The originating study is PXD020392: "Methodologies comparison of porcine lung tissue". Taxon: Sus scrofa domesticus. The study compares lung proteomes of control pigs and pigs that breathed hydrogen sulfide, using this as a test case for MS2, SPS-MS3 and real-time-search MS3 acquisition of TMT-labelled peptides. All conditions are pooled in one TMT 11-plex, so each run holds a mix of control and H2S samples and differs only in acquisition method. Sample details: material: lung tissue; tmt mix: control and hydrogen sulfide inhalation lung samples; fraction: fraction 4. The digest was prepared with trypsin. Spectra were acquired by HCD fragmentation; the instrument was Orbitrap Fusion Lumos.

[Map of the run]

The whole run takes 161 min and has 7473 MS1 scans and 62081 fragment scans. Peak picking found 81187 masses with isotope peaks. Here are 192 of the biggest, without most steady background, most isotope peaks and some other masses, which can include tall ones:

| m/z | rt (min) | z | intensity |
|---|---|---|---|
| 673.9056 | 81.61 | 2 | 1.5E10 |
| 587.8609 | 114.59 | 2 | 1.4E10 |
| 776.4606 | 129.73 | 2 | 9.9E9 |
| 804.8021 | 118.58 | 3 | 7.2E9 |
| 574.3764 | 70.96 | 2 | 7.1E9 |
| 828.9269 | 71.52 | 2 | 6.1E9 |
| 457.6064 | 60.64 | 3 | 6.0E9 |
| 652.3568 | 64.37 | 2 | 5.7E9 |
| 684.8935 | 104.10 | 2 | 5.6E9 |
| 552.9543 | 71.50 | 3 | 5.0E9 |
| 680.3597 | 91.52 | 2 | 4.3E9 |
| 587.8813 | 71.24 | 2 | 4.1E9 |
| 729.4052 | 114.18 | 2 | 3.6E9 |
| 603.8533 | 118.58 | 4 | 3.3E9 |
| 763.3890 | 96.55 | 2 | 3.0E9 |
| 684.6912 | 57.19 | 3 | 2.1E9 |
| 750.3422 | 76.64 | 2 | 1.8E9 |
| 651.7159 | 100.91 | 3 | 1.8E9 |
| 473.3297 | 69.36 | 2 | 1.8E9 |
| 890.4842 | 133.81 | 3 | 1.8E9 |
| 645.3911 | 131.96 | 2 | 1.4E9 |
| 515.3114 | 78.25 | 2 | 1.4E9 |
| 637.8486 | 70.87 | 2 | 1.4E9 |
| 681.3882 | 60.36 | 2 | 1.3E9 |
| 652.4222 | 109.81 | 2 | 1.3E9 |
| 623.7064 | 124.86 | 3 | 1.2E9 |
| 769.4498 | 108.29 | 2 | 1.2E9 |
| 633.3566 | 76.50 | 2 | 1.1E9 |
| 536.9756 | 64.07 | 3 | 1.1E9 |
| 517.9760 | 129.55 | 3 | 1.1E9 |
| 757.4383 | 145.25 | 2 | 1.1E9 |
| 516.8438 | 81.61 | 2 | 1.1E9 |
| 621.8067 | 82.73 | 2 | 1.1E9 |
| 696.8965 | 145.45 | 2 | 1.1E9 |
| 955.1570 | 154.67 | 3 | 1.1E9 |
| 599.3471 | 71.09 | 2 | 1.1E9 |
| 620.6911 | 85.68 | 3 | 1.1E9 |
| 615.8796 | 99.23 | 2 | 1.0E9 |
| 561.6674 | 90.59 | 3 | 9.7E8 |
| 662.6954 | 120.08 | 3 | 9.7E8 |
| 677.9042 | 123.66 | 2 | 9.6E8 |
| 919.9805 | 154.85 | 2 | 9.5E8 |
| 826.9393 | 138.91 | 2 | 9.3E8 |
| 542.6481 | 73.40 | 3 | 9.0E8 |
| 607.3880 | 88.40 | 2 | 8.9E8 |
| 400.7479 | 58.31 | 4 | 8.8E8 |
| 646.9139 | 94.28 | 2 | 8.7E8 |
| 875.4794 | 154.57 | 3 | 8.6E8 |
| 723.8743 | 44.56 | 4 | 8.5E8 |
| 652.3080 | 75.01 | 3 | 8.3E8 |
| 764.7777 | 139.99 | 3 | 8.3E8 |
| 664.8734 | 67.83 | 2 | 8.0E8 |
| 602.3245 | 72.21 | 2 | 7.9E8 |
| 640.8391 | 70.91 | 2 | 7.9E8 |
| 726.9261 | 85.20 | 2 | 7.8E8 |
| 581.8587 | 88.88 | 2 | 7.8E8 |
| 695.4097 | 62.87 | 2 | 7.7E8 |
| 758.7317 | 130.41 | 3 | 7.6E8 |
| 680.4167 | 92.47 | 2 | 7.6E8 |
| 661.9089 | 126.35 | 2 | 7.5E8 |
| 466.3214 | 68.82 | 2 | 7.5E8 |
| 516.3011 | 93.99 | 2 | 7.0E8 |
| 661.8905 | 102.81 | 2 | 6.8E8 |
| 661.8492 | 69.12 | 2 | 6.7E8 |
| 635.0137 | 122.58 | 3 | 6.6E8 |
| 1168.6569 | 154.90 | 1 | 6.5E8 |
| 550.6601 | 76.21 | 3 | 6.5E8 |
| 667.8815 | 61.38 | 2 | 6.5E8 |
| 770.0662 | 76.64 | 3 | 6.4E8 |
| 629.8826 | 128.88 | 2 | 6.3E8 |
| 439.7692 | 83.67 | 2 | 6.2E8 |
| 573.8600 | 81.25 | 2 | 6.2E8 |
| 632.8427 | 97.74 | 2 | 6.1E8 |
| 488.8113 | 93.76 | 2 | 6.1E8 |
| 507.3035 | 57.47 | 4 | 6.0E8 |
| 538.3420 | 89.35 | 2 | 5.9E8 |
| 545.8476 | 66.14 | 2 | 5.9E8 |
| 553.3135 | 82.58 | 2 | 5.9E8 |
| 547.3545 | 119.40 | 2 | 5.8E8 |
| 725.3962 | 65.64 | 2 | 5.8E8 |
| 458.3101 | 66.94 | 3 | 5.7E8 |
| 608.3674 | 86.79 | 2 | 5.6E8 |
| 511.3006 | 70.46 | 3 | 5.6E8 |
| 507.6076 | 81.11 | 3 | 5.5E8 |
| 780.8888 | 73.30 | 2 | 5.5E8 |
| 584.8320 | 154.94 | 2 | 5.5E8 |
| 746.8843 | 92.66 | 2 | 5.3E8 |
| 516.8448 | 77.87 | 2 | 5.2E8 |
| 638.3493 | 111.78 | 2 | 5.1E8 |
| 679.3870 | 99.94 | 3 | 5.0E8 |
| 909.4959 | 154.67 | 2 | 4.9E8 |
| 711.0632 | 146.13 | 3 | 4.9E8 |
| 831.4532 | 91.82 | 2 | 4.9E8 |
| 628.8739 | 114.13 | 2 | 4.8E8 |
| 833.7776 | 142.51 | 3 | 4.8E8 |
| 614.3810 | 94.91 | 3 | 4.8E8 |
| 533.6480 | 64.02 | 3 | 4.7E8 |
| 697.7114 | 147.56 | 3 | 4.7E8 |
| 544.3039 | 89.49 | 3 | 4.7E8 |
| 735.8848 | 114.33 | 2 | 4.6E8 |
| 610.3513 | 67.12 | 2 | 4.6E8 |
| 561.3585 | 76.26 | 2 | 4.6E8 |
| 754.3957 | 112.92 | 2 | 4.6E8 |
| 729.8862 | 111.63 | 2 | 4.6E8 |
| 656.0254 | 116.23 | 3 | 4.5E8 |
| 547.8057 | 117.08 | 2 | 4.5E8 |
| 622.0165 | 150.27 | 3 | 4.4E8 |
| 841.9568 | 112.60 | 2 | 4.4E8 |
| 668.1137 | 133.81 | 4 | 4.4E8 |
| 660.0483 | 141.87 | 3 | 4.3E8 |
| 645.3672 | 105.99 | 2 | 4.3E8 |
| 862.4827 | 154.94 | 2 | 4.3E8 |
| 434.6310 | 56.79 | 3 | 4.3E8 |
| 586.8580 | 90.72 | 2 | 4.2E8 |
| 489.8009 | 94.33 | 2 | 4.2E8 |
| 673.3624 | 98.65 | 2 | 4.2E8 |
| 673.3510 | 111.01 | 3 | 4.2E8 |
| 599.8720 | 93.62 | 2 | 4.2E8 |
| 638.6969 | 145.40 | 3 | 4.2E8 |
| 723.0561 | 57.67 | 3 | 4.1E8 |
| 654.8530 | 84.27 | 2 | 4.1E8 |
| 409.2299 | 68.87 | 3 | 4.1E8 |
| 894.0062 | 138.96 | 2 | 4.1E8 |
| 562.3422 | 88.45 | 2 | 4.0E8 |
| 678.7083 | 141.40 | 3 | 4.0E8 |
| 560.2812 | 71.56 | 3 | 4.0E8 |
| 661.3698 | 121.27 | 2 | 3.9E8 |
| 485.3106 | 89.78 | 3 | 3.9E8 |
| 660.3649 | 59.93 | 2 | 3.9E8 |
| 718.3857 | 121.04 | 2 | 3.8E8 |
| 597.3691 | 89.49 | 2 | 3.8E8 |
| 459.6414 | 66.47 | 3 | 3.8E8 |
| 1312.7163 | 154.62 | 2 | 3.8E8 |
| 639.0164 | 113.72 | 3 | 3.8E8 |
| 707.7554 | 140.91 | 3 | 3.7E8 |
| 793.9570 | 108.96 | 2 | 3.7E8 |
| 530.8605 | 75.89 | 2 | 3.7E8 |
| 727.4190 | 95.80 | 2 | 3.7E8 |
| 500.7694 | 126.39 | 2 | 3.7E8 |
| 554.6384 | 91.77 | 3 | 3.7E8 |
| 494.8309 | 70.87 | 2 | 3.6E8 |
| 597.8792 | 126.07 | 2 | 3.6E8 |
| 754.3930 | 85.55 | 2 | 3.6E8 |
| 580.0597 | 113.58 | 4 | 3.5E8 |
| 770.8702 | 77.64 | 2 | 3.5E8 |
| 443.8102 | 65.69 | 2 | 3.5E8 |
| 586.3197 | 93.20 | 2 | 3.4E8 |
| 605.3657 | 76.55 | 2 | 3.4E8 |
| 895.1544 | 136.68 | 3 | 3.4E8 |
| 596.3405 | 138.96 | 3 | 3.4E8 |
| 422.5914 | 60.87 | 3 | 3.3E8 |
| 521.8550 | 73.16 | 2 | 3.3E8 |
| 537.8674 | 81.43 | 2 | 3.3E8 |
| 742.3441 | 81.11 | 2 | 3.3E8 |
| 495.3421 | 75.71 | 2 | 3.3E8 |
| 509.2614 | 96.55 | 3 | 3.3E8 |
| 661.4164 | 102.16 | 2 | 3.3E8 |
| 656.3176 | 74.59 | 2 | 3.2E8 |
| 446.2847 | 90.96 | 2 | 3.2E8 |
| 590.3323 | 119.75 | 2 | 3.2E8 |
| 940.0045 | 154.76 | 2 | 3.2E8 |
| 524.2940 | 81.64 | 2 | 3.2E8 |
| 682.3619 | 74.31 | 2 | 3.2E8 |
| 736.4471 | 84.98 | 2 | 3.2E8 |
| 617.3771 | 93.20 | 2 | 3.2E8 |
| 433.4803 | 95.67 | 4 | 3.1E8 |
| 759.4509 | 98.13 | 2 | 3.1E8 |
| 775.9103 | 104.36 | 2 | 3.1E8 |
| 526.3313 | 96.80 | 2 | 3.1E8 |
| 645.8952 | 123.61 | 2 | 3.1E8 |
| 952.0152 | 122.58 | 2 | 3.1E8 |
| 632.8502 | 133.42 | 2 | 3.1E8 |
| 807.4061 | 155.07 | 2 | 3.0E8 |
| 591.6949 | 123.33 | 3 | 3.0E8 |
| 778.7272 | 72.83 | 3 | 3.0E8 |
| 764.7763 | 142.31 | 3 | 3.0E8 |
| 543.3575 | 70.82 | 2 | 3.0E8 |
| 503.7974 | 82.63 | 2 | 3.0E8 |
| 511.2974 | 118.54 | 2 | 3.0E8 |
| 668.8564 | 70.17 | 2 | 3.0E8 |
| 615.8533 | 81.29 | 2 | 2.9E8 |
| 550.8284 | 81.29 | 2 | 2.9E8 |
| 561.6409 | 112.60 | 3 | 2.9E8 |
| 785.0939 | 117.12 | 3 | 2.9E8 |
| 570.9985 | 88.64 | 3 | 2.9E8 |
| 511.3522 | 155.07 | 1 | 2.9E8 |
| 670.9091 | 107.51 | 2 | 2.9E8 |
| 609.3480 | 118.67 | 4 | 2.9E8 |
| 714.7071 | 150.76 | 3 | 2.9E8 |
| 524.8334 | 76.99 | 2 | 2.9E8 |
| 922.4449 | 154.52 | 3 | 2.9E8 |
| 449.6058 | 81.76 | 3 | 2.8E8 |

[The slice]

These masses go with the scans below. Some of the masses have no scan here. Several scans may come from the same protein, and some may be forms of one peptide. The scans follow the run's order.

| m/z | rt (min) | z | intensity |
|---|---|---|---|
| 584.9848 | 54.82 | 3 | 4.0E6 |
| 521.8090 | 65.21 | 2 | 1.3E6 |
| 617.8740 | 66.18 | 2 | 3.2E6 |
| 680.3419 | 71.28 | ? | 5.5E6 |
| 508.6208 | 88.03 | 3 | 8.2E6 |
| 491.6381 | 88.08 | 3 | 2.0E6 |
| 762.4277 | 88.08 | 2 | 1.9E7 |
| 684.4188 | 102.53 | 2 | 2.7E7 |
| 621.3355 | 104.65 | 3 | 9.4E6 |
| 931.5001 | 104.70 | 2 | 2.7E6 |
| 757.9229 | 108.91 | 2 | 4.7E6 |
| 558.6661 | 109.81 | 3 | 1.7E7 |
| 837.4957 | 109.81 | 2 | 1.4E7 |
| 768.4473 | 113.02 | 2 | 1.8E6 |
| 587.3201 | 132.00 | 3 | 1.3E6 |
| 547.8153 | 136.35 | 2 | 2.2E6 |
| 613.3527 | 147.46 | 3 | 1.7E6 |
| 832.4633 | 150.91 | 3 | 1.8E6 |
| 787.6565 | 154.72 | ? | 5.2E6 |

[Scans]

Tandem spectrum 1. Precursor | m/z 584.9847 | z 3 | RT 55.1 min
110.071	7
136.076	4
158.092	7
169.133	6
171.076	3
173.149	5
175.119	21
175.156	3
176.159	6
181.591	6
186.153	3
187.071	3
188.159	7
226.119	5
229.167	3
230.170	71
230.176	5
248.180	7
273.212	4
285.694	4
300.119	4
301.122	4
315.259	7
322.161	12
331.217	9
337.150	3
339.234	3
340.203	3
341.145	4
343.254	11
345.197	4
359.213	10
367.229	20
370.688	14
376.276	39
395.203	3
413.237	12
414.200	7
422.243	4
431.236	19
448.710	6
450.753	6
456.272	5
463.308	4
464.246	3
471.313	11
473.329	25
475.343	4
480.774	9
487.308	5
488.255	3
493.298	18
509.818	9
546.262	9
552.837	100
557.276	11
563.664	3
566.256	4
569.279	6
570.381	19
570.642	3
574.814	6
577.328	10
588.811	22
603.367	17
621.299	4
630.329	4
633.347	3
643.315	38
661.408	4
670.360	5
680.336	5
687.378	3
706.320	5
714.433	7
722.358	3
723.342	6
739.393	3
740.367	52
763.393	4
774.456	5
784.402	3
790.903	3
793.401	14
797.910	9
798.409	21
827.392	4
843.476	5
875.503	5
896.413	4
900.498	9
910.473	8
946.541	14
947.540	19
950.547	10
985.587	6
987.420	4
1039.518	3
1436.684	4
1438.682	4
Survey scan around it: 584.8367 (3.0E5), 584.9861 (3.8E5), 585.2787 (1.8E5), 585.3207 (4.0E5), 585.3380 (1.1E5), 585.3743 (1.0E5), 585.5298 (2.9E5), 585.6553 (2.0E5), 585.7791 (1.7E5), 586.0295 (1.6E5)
Top hit: [TMT6plex]-EEK[TMT6plex]DSEITSTR
Reliability: 90%
Protein: Sarcolemmal membrane-associated protein (SLMAP, A0A8D0M0R7)
Labelled peaks:
mz,ion
158.092,y1-NH3
175.119,y1
230.170,cleaved tag
331.217,a1
359.213,b1
464.246,y4
480.774,b4++
488.255,b2
577.328,y5
588.811,b6++
633.347,y9++
739.393,b9++
793.401,y7

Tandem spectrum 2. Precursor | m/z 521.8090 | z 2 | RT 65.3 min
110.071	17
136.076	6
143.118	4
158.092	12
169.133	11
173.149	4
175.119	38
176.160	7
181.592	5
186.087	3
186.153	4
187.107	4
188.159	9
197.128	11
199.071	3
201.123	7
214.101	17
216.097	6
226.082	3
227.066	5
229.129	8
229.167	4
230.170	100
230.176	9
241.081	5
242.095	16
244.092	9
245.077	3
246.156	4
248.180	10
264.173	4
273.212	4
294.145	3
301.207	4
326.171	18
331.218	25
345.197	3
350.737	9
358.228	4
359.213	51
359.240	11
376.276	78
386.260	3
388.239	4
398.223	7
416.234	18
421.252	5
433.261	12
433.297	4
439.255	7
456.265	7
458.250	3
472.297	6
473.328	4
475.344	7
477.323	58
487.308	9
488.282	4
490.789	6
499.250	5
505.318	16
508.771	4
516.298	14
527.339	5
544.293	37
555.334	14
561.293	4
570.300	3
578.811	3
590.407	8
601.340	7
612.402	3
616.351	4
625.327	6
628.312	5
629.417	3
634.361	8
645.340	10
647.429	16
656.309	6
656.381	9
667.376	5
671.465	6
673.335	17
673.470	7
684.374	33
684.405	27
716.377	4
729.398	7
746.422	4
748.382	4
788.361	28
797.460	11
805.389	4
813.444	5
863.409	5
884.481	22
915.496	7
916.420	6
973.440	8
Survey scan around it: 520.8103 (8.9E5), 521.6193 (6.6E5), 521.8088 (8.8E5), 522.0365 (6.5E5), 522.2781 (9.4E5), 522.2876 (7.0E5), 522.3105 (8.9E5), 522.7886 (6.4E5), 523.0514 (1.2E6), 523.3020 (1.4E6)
Top hit: [TMT6plex]-EPVELAR
Reliability: 99%
Protein: NAD(+) hydrolase SARM1 (SARM1, I3L5V6)
Labelled peaks:
mz,ion
158.092,y1-NH3
175.119,y1
229.129,y2-NH3
230.170,cleaved tag
246.156,y2
326.171,internal-PVE
331.218,a1
359.213,b1
359.240,y3
439.255,internal-PVEL
456.265,b2
488.282,y4
527.339,a3
555.334,b3
656.381,a4
667.376,y6-NH3
684.374,b4
684.405,y6
797.460,b5
Looks chimeric with: [TMT6plex]-EGQEDQGLTK[TMT6plex], 3+, precursor 521.62. Ions: y1 376.276, b2 416.234, y2 477.323, b3 544.293, y3 590.407, y4 647.429, b4 673.335, b5 788.361, b6 916.420, b7 973.440

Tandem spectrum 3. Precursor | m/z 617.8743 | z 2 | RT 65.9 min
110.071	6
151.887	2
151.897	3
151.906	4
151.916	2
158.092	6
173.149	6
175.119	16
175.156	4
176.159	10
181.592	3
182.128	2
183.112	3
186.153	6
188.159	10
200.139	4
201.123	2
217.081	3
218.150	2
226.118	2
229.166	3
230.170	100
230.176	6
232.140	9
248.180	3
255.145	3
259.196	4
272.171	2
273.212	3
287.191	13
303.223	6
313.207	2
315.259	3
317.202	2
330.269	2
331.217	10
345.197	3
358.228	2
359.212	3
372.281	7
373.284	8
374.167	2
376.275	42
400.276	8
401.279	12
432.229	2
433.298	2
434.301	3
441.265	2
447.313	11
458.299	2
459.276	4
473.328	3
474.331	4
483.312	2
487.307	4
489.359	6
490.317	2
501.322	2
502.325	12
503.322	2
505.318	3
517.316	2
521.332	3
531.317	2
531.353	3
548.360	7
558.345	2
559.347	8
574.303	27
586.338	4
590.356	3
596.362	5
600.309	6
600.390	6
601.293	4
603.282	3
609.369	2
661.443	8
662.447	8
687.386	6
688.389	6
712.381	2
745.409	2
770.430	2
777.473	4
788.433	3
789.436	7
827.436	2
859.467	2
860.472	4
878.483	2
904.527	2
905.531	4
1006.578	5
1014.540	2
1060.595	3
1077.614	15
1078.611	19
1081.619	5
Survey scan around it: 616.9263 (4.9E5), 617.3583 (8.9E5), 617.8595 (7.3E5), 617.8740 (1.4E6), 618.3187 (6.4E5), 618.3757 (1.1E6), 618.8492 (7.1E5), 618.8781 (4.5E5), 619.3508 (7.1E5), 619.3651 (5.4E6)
Top hit: [TMT6plex]-TQDLTAK[TMT6plex]
Reliability: 99%
Protein: Ankyrin repeat and LEM domain-containing protein 2 (ANKLE2, A0A8D1MLW5)
Labelled peaks:
mz,ion
230.170,cleaved tag
303.223,a1
331.217,b1
376.275,y1
441.265,b2-H2O
447.313,y2
459.276,b2
548.360,y3
574.303,b3
661.443,y4
687.386,b4
770.430,b5-H2O
788.433,b5
859.467,b6
904.527,y6

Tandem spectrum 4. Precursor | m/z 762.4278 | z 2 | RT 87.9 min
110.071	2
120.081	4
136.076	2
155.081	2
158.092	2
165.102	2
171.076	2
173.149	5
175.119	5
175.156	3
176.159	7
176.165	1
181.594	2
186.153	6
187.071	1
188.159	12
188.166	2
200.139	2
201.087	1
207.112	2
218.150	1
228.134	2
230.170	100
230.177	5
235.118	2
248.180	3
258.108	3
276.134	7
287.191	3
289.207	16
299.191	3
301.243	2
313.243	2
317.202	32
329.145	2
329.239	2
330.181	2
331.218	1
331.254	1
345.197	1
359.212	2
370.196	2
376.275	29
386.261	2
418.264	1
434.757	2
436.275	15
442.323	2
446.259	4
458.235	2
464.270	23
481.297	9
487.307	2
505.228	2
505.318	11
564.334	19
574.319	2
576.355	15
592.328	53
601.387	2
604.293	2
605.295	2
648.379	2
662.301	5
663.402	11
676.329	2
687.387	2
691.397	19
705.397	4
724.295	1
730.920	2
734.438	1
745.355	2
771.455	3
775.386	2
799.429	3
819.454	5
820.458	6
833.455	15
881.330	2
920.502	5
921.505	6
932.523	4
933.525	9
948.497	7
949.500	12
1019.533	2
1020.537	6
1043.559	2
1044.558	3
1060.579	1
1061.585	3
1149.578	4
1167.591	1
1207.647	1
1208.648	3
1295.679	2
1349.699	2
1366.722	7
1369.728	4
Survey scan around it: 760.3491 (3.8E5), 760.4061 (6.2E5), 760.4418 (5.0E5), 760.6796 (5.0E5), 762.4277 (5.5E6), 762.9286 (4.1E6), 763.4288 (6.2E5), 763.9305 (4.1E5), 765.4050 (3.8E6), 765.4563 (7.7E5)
Top hit: [TMT6plex]-SFQVAGEAEK[TMT6plex]
Reliability: 99%
Protein: Ficolin-1 (FCN1, Q29042)
Labelled peaks:
mz,ion
120.081,immonium F
187.071,internal-GE
200.139,internal-QV-CO
201.087,internal-EA
228.134,internal-QV
230.170,cleaved tag
258.108,internal-AGE
276.134,internal-FQ
289.207,a1
317.202,b1
329.145,internal-AGEA
376.275,y1
436.275,a2
446.259,b2-H2O
464.270,b2
487.307,y2-H2O
505.318,y2
564.334,a3
574.319,b3-H2O
576.355,y3
592.328,b3
663.402,a4
687.387,y4-H2O
691.397,b4
705.397,y4
819.454,b6
833.455,y6
920.502,a7
921.505,a7 isotope
932.523,y7
948.497,b7
1019.533,b8
1043.559,y8-NH3
1044.558,y8-NH3 isotope
1060.579,y8
1207.647,y9

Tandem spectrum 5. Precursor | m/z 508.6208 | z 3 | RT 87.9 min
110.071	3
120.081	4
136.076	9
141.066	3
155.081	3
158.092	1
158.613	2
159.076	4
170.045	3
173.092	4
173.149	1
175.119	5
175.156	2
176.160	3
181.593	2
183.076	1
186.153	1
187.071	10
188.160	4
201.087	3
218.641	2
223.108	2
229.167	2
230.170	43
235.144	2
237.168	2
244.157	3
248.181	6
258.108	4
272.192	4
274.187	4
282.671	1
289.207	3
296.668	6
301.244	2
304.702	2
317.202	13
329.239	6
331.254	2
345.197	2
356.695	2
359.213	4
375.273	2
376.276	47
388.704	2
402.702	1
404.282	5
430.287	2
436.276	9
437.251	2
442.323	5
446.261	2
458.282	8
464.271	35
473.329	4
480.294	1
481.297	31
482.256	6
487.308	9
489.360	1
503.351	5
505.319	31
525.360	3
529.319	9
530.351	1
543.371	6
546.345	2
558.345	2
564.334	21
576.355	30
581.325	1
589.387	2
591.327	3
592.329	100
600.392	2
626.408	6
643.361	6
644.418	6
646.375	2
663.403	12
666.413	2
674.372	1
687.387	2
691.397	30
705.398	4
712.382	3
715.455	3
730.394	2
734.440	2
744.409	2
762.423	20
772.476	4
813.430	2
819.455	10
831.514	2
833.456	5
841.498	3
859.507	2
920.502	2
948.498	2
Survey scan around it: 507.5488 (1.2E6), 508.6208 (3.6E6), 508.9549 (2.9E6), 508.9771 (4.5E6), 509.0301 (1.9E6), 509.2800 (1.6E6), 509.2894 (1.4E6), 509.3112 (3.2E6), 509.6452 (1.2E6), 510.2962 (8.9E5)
Same neutral mass as scan 4, at another charge and at about the same time. Recurring here: that scan's b4, b6, b7, y1, y2, y3, y4 and y6.
Top hit: [TMT6plex]-SFQVAGEAEK[TMT6plex]
Reliability: 99%
Protein: Ficolin-1 (FCN1, Q29042)
Labelled peaks:
mz,ion
120.081,immonium F
159.076,internal-GE-CO
173.092,internal-EA-CO
183.076,internal-EA-H2O
187.071,internal-GE
201.087,internal-EA
230.170,cleaved tag
244.157,y2-H2O++
258.108,internal-AGE
289.207,a1
317.202,b1
376.276,y1
436.276,a2
446.261,b2-H2O
464.271,b2
487.308,y2-H2O
505.319,y2
558.345,y3-H2O
564.334,a3
576.355,y3
592.329,b3
663.403,a4
674.372,b4-NH3
687.387,y4-H2O
691.397,b4
705.398,y4
744.409,y5-H2O
762.423,parent++
819.455,b6
833.456,y6
920.502,a7
948.498,b7

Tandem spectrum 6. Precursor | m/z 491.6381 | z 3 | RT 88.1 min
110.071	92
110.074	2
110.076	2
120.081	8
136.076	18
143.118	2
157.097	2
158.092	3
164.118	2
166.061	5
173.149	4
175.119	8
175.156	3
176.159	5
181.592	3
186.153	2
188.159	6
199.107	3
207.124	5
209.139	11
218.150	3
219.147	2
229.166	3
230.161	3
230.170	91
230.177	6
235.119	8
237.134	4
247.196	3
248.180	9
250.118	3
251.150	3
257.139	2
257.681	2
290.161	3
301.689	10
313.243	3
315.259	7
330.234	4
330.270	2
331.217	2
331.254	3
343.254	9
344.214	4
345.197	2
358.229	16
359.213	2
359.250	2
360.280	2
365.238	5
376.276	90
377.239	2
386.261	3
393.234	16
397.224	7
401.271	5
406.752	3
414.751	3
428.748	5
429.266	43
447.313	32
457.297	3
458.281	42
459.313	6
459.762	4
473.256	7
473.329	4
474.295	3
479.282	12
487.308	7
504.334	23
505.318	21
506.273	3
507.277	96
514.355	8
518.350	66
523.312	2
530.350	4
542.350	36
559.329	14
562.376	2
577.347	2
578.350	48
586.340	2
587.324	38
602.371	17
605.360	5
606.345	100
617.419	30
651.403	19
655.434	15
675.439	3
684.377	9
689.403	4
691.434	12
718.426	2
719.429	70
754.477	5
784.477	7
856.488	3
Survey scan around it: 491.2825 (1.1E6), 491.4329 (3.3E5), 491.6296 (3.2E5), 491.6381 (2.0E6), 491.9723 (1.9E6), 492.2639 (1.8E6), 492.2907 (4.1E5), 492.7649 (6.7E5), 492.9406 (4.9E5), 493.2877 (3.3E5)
Top hit: [TMT6plex]-YNVLHVAAK[TMT6plex]
Reliability: 99%
Protein: Ankyrin repeat and LEM domain-containing protein 2 (ANKLE2, A0A8D1MLW5)
Labelled peaks:
mz,ion
110.071,immonium H
136.076,immonium Y
209.139,internal-HV-CO
230.170,cleaved tag
237.134,internal-HV
251.150,internal-LH
359.250,y1-NH3
365.238,a1
376.276,y1
393.234,b1
428.748,b5++
447.313,y2
479.282,a2
507.277,b2
518.350,y3
578.350,a3
606.345,b3
617.419,y4
691.434,a4
719.429,b4
754.477,y5
856.488,b5
Looks chimeric with: [TMT6plex]-LDEPHFGAK[TMT6plex], 3+, precursor 491.28. Ions: b2 458.281, y3 504.334, b3 587.324, y4 651.403, b4 684.377

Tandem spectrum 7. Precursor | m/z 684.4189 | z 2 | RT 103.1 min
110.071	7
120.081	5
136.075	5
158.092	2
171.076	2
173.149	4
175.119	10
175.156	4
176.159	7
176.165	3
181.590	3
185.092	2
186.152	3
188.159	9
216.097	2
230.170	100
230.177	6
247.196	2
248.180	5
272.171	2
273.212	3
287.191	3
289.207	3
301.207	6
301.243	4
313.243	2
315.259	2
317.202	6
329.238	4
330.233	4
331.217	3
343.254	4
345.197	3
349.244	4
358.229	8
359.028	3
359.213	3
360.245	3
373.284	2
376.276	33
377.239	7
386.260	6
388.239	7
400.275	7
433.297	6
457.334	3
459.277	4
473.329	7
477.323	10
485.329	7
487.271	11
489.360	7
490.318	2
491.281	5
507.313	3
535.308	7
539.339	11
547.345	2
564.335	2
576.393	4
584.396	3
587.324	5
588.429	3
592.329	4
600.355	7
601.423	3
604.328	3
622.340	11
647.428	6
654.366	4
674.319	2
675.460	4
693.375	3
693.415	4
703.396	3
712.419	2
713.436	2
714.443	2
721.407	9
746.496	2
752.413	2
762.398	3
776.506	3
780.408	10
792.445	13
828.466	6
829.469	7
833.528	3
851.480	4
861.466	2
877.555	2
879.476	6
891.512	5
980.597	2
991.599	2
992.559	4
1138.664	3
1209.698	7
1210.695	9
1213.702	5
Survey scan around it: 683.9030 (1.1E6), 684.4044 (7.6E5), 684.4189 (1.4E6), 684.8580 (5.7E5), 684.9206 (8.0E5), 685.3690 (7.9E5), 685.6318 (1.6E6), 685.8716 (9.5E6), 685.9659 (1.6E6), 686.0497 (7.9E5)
Top hit: [TMT6plex]-SAFSVAVTK[TMT6plex]
Reliability: 99%
Protein: C1q and TNF related 2 (C1QTNF2, A0A8D1NQ81)
Labelled peaks:
mz,ion
120.081,immonium F
230.170,cleaved tag
289.207,a1
317.202,b1
360.245,a2
376.276,y1
388.239,b2
477.323,y2
507.313,a3
535.308,b3
576.393,y3
604.328,b4-H2O
622.340,b4
647.428,y4
693.415,a5
703.396,b5-H2O
721.407,b5
746.496,y5
792.445,b6
833.528,y6
891.512,b7
980.597,y7
992.559,b8
Looks chimeric with: [TMT6plex]-QELIDYK[TMT6plex], 2+, precursor 683.90. Ions: b2 487.271, y2 539.339, b3 600.355, y3 654.366, b4 713.436, b5 828.466

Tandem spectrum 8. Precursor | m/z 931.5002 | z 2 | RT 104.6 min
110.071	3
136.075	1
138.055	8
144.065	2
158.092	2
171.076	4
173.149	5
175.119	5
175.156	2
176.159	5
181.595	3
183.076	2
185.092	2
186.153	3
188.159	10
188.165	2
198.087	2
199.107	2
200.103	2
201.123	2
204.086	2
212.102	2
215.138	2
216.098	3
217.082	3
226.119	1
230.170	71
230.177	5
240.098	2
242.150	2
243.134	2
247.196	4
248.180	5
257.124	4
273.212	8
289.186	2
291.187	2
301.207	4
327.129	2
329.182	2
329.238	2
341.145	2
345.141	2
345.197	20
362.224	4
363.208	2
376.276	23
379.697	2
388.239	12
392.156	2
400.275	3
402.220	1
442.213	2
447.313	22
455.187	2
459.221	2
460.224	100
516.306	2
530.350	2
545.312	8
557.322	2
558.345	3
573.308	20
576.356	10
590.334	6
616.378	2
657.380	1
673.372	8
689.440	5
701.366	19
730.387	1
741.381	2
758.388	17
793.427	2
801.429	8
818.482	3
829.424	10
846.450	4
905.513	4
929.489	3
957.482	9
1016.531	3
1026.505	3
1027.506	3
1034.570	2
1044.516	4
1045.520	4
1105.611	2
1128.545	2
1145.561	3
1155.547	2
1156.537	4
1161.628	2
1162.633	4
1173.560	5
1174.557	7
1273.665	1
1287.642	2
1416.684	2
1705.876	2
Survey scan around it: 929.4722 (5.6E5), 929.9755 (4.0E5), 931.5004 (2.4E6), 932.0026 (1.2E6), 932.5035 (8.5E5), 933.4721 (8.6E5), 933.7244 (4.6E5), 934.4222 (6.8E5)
Top hit: [TMT6plex]-DDLQGAQSEIEAK[TMT6plex]
Reliability: 99%
Protein: Sarcolemmal membrane-associated protein (SLMAP, A0A8D0M0R7)
Labelled peaks:
mz,ion
198.087,internal-QS-H2O
200.103,internal-AQ
215.138,internal-EI-CO
216.098,internal-QS
217.082,internal-SE
230.170,cleaved tag
242.150,internal-LQ
243.134,internal-EI
257.124,internal-QGA
327.129,internal-QSE-H2O
345.141,internal-QSE
345.197,b1
376.276,y1
442.213,b2-H2O
447.313,y2
460.224,b2
545.312,a3
558.345,y3-H2O
573.308,b3
576.356,y3
673.372,a4
689.440,y4
701.366,b4
758.388,b5
801.429,a6
818.482,y5
829.424,b6
905.513,y6
929.489,a7
957.482,b7
1026.505,b8-H2O
1027.506,b8-H2O isotope
1044.516,b8
1045.520,b8 isotope
1145.561,a9
1155.547,b9-H2O
1156.537,b9-NH3
1161.628,y9
1173.560,b9

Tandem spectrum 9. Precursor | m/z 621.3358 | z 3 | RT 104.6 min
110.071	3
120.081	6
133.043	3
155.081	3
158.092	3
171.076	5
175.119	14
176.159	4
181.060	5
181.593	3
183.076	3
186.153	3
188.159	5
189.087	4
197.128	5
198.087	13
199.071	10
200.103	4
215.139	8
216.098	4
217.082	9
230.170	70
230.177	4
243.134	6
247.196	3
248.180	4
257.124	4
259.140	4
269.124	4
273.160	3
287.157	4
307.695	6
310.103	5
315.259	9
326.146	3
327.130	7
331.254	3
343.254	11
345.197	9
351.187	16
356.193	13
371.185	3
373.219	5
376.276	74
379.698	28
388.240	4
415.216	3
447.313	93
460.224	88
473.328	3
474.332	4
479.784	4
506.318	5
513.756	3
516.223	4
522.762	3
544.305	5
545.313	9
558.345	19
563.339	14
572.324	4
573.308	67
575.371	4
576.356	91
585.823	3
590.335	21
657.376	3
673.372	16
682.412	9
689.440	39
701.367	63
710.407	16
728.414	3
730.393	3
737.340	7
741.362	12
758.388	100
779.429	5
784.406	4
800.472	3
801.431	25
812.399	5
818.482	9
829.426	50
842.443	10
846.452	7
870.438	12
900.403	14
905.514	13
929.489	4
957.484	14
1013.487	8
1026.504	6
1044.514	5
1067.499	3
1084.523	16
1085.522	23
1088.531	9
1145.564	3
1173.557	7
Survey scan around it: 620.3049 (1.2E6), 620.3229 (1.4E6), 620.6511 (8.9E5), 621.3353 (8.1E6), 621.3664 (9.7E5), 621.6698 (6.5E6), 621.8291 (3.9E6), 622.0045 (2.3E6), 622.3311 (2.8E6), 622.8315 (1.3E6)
The same neutral mass as scan 8, in a different charge state and at about the same time. Shared peaks include that scan's b8, b9, y1, y2, y3, y4, y5 and y6.
Top hit: [TMT6plex]-DDLQGAQSEIEAK[TMT6plex]
Reliability: 99%
Protein: Sarcolemmal membrane-associated protein (SLMAP, A0A8D0M0R7)
Labelled peaks:
mz,ion
189.087,internal-SE-CO
198.087,internal-QS-H2O
199.071,internal-SE-H2O
200.103,internal-AQ
215.139,internal-EI-CO
216.098,internal-QS
217.082,internal-SE
230.170,cleaved tag
243.134,internal-EI
257.124,internal-QGA
345.197,b1
376.276,y1
447.313,y2
460.224,b2
545.313,a3
558.345,y3-H2O
573.308,b3
576.356,y3
673.372,a4
689.440,y4
701.367,b4
730.393,a5
741.362,b5-NH3
758.388,b5
800.472,y5-H2O
801.431,a6
812.399,b6-NH3
818.482,y5
829.426,b6
905.514,y6
929.489,a7
957.484,b7
1026.504,b8-H2O
1044.514,b8
1145.564,a9
1173.557,b9
Looks chimeric with: [TMT6plex]-LYGFC[Carbamidomethyl]PTR, 2+, precursor 621.83. Ions: y1 175.119, y3 373.219, b2 506.318, b3 563.339, b4 710.407, y6 737.340, b5 870.438, y7 900.403

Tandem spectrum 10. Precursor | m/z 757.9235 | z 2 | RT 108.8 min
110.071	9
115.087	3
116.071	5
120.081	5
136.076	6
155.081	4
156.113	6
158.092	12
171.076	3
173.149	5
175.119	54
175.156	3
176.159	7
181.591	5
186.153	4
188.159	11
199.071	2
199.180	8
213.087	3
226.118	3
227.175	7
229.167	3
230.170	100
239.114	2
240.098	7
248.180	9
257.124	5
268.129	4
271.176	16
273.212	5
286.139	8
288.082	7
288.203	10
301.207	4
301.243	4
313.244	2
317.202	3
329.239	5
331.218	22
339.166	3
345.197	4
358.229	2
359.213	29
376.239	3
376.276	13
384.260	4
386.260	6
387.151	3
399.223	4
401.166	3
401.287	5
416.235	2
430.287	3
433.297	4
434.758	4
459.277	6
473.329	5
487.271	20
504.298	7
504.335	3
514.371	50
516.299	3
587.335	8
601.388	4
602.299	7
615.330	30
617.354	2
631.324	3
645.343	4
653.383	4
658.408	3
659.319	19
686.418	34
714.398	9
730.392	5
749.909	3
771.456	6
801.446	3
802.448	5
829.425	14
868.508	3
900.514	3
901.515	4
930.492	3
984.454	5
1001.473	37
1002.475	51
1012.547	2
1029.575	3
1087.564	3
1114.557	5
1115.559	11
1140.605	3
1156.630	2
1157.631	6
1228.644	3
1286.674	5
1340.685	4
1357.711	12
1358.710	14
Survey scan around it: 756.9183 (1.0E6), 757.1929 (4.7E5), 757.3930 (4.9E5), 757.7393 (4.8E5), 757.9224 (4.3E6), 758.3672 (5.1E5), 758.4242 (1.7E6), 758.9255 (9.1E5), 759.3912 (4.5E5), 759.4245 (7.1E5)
Top hit: [TMT6plex]-EQQVDGDLLLR
Reliability: 99%
Protein: NAD(+) hydrolase SARM1 (SARM1, I3L5V6)
Labelled peaks:
mz,ion
158.092,y1-NH3
175.119,y1
199.180,internal-LL-CO
227.175,internal-LL
230.170,cleaved tag
257.124,internal-QQ
271.176,y2-NH3
286.139,internal-GDL
288.082,internal-DGD
288.203,y2
331.218,a1
359.213,b1
384.260,y3-NH3
387.151,internal-VDGD
399.223,internal-GDLL
401.166,internal-DGDL
401.287,y3
459.277,a2
487.271,b2
514.371,y4
587.335,a3
615.330,b3
686.418,y6
714.398,b4
801.446,y7
829.425,b5
900.514,y8
901.515,y8 isotope
984.454,b7-NH3
1001.473,b7
1114.557,b8
1156.630,y10

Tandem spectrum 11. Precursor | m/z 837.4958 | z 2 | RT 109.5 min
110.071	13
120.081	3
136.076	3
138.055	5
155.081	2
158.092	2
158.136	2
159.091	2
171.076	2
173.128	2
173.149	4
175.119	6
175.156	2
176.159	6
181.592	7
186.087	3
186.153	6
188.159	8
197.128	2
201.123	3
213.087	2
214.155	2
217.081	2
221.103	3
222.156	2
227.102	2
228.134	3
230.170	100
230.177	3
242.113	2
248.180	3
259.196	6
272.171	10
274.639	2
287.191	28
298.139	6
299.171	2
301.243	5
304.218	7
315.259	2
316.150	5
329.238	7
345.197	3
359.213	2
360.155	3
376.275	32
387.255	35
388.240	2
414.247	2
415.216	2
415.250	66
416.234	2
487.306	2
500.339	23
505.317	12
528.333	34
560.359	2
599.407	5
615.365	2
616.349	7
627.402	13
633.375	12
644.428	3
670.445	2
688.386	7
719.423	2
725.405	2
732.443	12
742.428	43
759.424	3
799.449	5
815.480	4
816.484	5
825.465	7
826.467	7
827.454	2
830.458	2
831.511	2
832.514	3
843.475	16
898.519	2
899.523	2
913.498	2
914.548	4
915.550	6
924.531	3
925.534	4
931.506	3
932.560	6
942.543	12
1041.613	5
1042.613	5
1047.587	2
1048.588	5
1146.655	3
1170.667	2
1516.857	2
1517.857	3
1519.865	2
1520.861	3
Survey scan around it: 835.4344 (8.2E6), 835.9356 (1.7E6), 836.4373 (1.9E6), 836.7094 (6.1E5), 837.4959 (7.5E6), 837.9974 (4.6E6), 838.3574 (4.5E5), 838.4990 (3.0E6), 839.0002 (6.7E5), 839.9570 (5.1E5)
Top hit: [TMT6plex]-GQIVDTVVQEK[TMT6plex]
Reliability: 99%
Protein: Catechol O-methyltransferase (A0A8D1T9I2)
Labelled peaks:
mz,ion
173.128,internal-TV-CO
201.123,internal-TV
217.081,internal-DT
228.134,internal-VQ
230.170,cleaved tag
259.196,a1
287.191,b1
298.139,internal-VDT-H2O
316.150,internal-VDT
376.275,y1
387.255,a2
415.216,internal-VDTV
415.250,b2
487.306,y2-H2O
500.339,a3
505.317,y2
528.333,b3
599.407,a4
615.365,y3-H2O
616.349,y3-NH3
627.402,b4
633.375,y3
725.405,b5-NH3
732.443,y4
742.428,b5
815.480,a6
825.465,b6-H2O
826.467,b6-H2O isotope
831.511,y5
843.475,b6
914.548,y6-H2O
924.531,b7-H2O
925.534,b7-H2O isotope
932.560,y6
942.543,b7
1041.613,b8
1042.613,b8 isotope
1047.587,y7
1146.655,y8

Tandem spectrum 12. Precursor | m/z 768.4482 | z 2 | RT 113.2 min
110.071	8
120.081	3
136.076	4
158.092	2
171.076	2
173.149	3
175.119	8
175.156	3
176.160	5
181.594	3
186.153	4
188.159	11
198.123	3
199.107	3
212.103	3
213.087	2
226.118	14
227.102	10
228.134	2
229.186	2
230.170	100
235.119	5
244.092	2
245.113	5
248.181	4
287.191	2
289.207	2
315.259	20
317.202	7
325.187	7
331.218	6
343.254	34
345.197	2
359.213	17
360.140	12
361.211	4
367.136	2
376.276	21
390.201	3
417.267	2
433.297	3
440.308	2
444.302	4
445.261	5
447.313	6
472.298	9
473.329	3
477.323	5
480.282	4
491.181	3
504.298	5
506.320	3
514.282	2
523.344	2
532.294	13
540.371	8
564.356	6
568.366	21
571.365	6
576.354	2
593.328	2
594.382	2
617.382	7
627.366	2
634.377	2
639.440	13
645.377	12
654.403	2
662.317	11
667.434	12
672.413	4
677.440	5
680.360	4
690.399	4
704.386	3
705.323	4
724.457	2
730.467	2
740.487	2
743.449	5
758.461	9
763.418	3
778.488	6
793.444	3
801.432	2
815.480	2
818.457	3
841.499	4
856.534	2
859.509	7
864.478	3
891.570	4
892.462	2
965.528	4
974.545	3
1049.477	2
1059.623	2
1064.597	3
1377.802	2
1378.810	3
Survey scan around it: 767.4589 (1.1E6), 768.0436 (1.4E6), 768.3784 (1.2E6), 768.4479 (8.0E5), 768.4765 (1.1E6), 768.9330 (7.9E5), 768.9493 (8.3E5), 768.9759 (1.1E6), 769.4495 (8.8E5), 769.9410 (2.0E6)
Top hit: [TMT6plex]-EIVTALSC[Carbamidomethyl]GK[TMT6plex]
Reliability: 99%
Protein: NAD(+) hydrolase SARM1 (SARM1, I3L5V6)
Labelled peaks:
mz,ion
230.170,cleaved tag
331.218,a1
359.213,b1
376.276,y1
433.297,y2
444.302,a2
472.298,b2
571.365,b3
593.328,y3
654.403,b4-H2O
672.413,b4
680.360,y4
743.449,b5
793.444,y5
856.534,b6
864.478,y6
965.528,y7
1064.597,y8

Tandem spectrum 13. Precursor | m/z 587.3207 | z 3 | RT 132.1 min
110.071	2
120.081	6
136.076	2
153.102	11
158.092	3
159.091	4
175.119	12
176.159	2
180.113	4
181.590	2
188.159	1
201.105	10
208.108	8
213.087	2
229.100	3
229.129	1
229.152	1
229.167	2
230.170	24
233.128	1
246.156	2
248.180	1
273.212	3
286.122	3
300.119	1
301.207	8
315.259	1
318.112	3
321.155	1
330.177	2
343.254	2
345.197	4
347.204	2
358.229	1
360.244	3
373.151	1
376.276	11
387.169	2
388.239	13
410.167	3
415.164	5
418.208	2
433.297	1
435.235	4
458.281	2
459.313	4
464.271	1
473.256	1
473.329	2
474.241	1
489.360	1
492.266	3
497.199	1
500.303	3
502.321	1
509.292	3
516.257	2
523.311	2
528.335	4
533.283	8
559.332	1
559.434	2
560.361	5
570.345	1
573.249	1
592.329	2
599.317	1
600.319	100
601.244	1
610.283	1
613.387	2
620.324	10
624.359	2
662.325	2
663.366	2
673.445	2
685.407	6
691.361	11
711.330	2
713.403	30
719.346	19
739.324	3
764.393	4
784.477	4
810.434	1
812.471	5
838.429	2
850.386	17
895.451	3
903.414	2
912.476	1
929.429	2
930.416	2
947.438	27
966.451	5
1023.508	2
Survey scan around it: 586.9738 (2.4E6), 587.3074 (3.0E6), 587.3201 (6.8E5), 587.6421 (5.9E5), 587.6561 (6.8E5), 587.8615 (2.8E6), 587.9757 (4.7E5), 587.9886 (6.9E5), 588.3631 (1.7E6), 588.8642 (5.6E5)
Top hit: [TMT6plex]-DFQAFGQLTM[Oxidation]K[TMT6plex]
Reliability: 90%
Protein: Diphosphomevalonate decarboxylase (MVD, A0A4X1T9M8)
Labelled peaks:
mz,ion
120.081,immonium F
230.170,cleaved tag
345.197,b1
376.276,y1
459.313,y2-CH4SO
464.271,a2
492.266,b2
523.311,y2
560.361,y3-CH4SO
592.329,a3
620.324,b3
624.359,y3
663.366,a4
673.445,y4-CH4SO
691.361,b4
810.434,a5
838.429,b5
895.451,b6
1023.508,b7
Looks chimeric with: [TMT6plex]-ASPDLVPMGEWTAR, 3+, precursor 586.97. Ions: y1 175.119, y2 246.156, y3 347.204, b2 388.239, y4 533.283, b4 600.319, y5 662.325, b5 713.403, y6 719.346, b6 812.471, y7 850.386, y8 947.438

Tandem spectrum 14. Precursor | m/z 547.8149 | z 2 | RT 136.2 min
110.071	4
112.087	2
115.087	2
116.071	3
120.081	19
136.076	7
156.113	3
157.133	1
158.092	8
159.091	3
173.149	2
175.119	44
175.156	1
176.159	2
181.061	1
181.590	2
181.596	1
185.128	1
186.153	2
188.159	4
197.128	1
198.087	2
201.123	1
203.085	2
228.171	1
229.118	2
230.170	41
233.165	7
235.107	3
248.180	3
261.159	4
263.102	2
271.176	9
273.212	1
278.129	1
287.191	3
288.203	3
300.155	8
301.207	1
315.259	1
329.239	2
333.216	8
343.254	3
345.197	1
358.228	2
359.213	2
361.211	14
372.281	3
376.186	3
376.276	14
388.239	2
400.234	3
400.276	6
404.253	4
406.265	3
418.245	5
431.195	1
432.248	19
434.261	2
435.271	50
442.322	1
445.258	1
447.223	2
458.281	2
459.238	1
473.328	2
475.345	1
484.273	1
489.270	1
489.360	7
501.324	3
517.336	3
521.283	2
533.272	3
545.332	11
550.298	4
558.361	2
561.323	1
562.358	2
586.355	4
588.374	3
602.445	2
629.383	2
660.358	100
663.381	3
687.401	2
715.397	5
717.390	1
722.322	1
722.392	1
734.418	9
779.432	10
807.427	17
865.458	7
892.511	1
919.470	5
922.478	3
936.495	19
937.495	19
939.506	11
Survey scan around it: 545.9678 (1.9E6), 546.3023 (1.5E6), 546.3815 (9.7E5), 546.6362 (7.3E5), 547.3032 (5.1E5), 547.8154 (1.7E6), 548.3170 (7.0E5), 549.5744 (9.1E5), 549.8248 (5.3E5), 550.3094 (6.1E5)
Top hit: [TMT6plex]-MALDFLR
Reliability: 95%
Protein: Endogenous retrovirus group V member 2 Env polyprotein-like (A0A8D0R732)
Labelled peaks:
mz,ion
112.087,immonium R-NH3
120.081,immonium F
157.133,internal-AL-CO
158.092,y1-NH3
175.119,y1
185.128,internal-AL
201.123,internal-LD-CO
229.118,internal-LD
230.170,cleaved tag
233.165,internal-FL-CO
235.107,internal-DF-CO
261.159,internal-FL
263.102,internal-DF
271.176,y2-NH3
288.203,y2
300.155,internal-ALD
333.216,a1
361.211,b1
376.186,internal-LDF
404.253,a2
418.245,y3-NH3
432.248,b2
435.271,y3
447.223,internal-ALDF
489.270,internal-LDFL
517.336,a3
533.272,y4-NH3
545.332,b3
550.298,y4
660.358,b4
663.381,y5
717.390,y6-NH3
734.418,y6
779.432,a5
807.427,b5

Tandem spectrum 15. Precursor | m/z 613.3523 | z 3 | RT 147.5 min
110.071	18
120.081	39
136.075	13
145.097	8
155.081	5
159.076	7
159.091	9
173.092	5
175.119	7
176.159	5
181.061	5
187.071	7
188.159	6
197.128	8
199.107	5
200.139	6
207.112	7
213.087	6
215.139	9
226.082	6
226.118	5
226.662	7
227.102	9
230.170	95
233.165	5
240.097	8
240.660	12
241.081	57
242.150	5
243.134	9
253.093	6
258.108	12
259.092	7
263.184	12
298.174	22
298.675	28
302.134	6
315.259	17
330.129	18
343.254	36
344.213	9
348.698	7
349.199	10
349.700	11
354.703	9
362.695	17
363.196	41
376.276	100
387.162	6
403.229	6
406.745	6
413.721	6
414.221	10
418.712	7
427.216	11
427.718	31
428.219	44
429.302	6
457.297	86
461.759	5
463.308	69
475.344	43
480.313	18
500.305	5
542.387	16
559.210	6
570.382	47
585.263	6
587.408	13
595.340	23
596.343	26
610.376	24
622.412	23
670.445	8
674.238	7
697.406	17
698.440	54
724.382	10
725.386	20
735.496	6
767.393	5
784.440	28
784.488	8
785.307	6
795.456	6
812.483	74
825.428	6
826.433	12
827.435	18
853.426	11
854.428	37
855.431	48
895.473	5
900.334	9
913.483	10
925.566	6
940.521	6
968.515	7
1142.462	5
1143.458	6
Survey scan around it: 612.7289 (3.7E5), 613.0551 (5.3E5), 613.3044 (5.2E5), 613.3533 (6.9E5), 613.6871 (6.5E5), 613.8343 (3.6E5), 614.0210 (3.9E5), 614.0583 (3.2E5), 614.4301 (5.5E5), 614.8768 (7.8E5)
Top hit: [TMT6plex]-LNLQNLESSFSK[TMT6plex]
Reliability: 99%
Protein: Ankyrin repeat and LEM domain-containing protein 2 (ANKLE2, A0A8D1MLW5)
Labelled peaks:
mz,ion
120.081,immonium F
230.170,cleaved tag
315.259,a1
343.254,b1
376.276,y1
429.302,a2
457.297,b2
463.308,y2
542.387,a3
570.382,b3
610.376,y3
670.445,a4
697.406,y4
698.440,b4
784.440,y5
784.488,a5
795.456,b5-NH3
812.483,b5
895.473,y6-H2O
913.483,y6
925.566,b6

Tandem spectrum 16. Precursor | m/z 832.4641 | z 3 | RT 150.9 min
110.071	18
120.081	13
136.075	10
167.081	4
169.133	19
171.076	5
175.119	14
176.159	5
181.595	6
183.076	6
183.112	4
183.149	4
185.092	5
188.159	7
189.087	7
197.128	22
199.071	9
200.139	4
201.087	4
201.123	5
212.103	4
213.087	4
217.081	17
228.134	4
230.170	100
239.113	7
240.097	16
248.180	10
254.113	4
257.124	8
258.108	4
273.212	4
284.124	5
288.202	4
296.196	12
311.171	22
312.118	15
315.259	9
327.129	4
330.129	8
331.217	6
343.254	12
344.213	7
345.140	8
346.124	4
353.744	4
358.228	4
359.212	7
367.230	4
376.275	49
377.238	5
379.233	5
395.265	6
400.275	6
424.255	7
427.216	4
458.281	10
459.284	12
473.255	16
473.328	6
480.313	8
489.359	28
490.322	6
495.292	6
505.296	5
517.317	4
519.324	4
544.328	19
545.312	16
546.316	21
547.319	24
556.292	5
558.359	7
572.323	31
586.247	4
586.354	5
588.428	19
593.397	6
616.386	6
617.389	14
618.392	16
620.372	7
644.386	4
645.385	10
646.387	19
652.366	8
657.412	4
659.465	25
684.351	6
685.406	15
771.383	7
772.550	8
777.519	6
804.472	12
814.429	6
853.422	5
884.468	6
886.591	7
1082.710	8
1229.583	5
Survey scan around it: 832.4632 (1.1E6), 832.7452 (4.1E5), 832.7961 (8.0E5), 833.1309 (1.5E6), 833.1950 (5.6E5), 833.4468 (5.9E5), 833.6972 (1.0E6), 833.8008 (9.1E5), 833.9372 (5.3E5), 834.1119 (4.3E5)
Top hit: [Acetyl]-ASEQQPVVVTC[Carbamidomethyl]TAPVNIAVIK[TMT6plex]
Reliability: 99%
Protein: Diphosphomevalonate decarboxylase (MVD, A0A4X1T9M8)
Labelled peaks:
mz,ion
183.076,b2-H2O
201.087,b2
230.170,cleaved tag
312.118,b3-H2O
330.129,b3
376.275,y1
489.359,y2
586.247,b5
588.428,y3
659.465,y4
772.550,y5
886.591,y6
1082.710,y8

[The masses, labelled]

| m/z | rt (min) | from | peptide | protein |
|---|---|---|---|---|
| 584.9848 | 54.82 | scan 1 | [TMT6plex]-EEK[TMT6plex]DSEITSTR | SLMAP |
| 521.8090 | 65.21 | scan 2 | [TMT6plex]-EPVELAR | SARM1 |
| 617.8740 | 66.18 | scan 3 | [TMT6plex]-TQDLTAK[TMT6plex] | ANKLE2 |
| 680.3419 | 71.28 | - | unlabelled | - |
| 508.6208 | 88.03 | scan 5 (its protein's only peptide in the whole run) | [TMT6plex]-SFQVAGEAEK[TMT6plex] | FCN1 (rests on one peptide) |
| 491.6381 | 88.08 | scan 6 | [TMT6plex]-YNVLHVAAK[TMT6plex] | ANKLE2 |
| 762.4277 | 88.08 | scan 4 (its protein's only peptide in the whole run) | [TMT6plex]-SFQVAGEAEK[TMT6plex] | FCN1 (rests on one peptide) |
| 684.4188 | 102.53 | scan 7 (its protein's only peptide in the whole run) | [TMT6plex]-SAFSVAVTK[TMT6plex] | C1QTNF2 (rests on one peptide) |
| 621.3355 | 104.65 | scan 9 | [TMT6plex]-DDLQGAQSEIEAK[TMT6plex] | SLMAP |
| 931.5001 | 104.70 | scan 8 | [TMT6plex]-DDLQGAQSEIEAK[TMT6plex] | SLMAP |
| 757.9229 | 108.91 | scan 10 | [TMT6plex]-EQQVDGDLLLR | SARM1 |
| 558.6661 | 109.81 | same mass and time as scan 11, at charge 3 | [TMT6plex]-GQIVDTVVQEK[TMT6plex] | Catechol O-methyltransferase (A0A8D1T9I2) |
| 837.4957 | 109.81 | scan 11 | [TMT6plex]-GQIVDTVVQEK[TMT6plex] | Catechol O-methyltransferase (A0A8D1T9I2) |
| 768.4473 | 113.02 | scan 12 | [TMT6plex]-EIVTALSC[Carbamidomethyl]GK[TMT6plex] | SARM1 |
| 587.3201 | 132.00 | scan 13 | [TMT6plex]-DFQAFGQLTM[Oxidation]K[TMT6plex] | MVD |
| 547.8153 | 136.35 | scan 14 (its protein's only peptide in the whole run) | [TMT6plex]-MALDFLR | Endogenous retrovirus group V member 2 Env polyprotein-like (A0A8D0R732) (rests on one peptide) |
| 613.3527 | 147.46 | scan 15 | [TMT6plex]-LNLQNLESSFSK[TMT6plex] | ANKLE2 |
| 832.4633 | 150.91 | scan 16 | [Acetyl]-ASEQQPVVVTC[Carbamidomethyl]TAPVNIAVIK[TMT6plex] | MVD |
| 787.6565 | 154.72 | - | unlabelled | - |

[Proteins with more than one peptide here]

- Scans 1, 8 and 9: 2 peptides of Sarcolemmal membrane-associated protein (SLMAP, A0A8D0M0R7). These scans cover residues 501-513 and 581-591 of its 871 residues.
- Scans 2, 10 and 12: 3 peptides of NAD(+) hydrolase SARM1 (SARM1, I3L5V6). These scans cover residues 177-183, 436-446 and 643-652 of its 725 residues.
- Scans 3, 6 and 15: 3 peptides of Ankyrin repeat and LEM domain-containing protein 2 (ANKLE2, A0A8D1MLW5). These scans cover residues 310-316, 356-364 and 749-760 of its 966 residues.
- Scans 13 and 16: 2 peptides of Diphosphomevalonate decarboxylase (MVD, A0A4X1T9M8). These scans cover residues 2-22 and 248-258 of its 400 residues.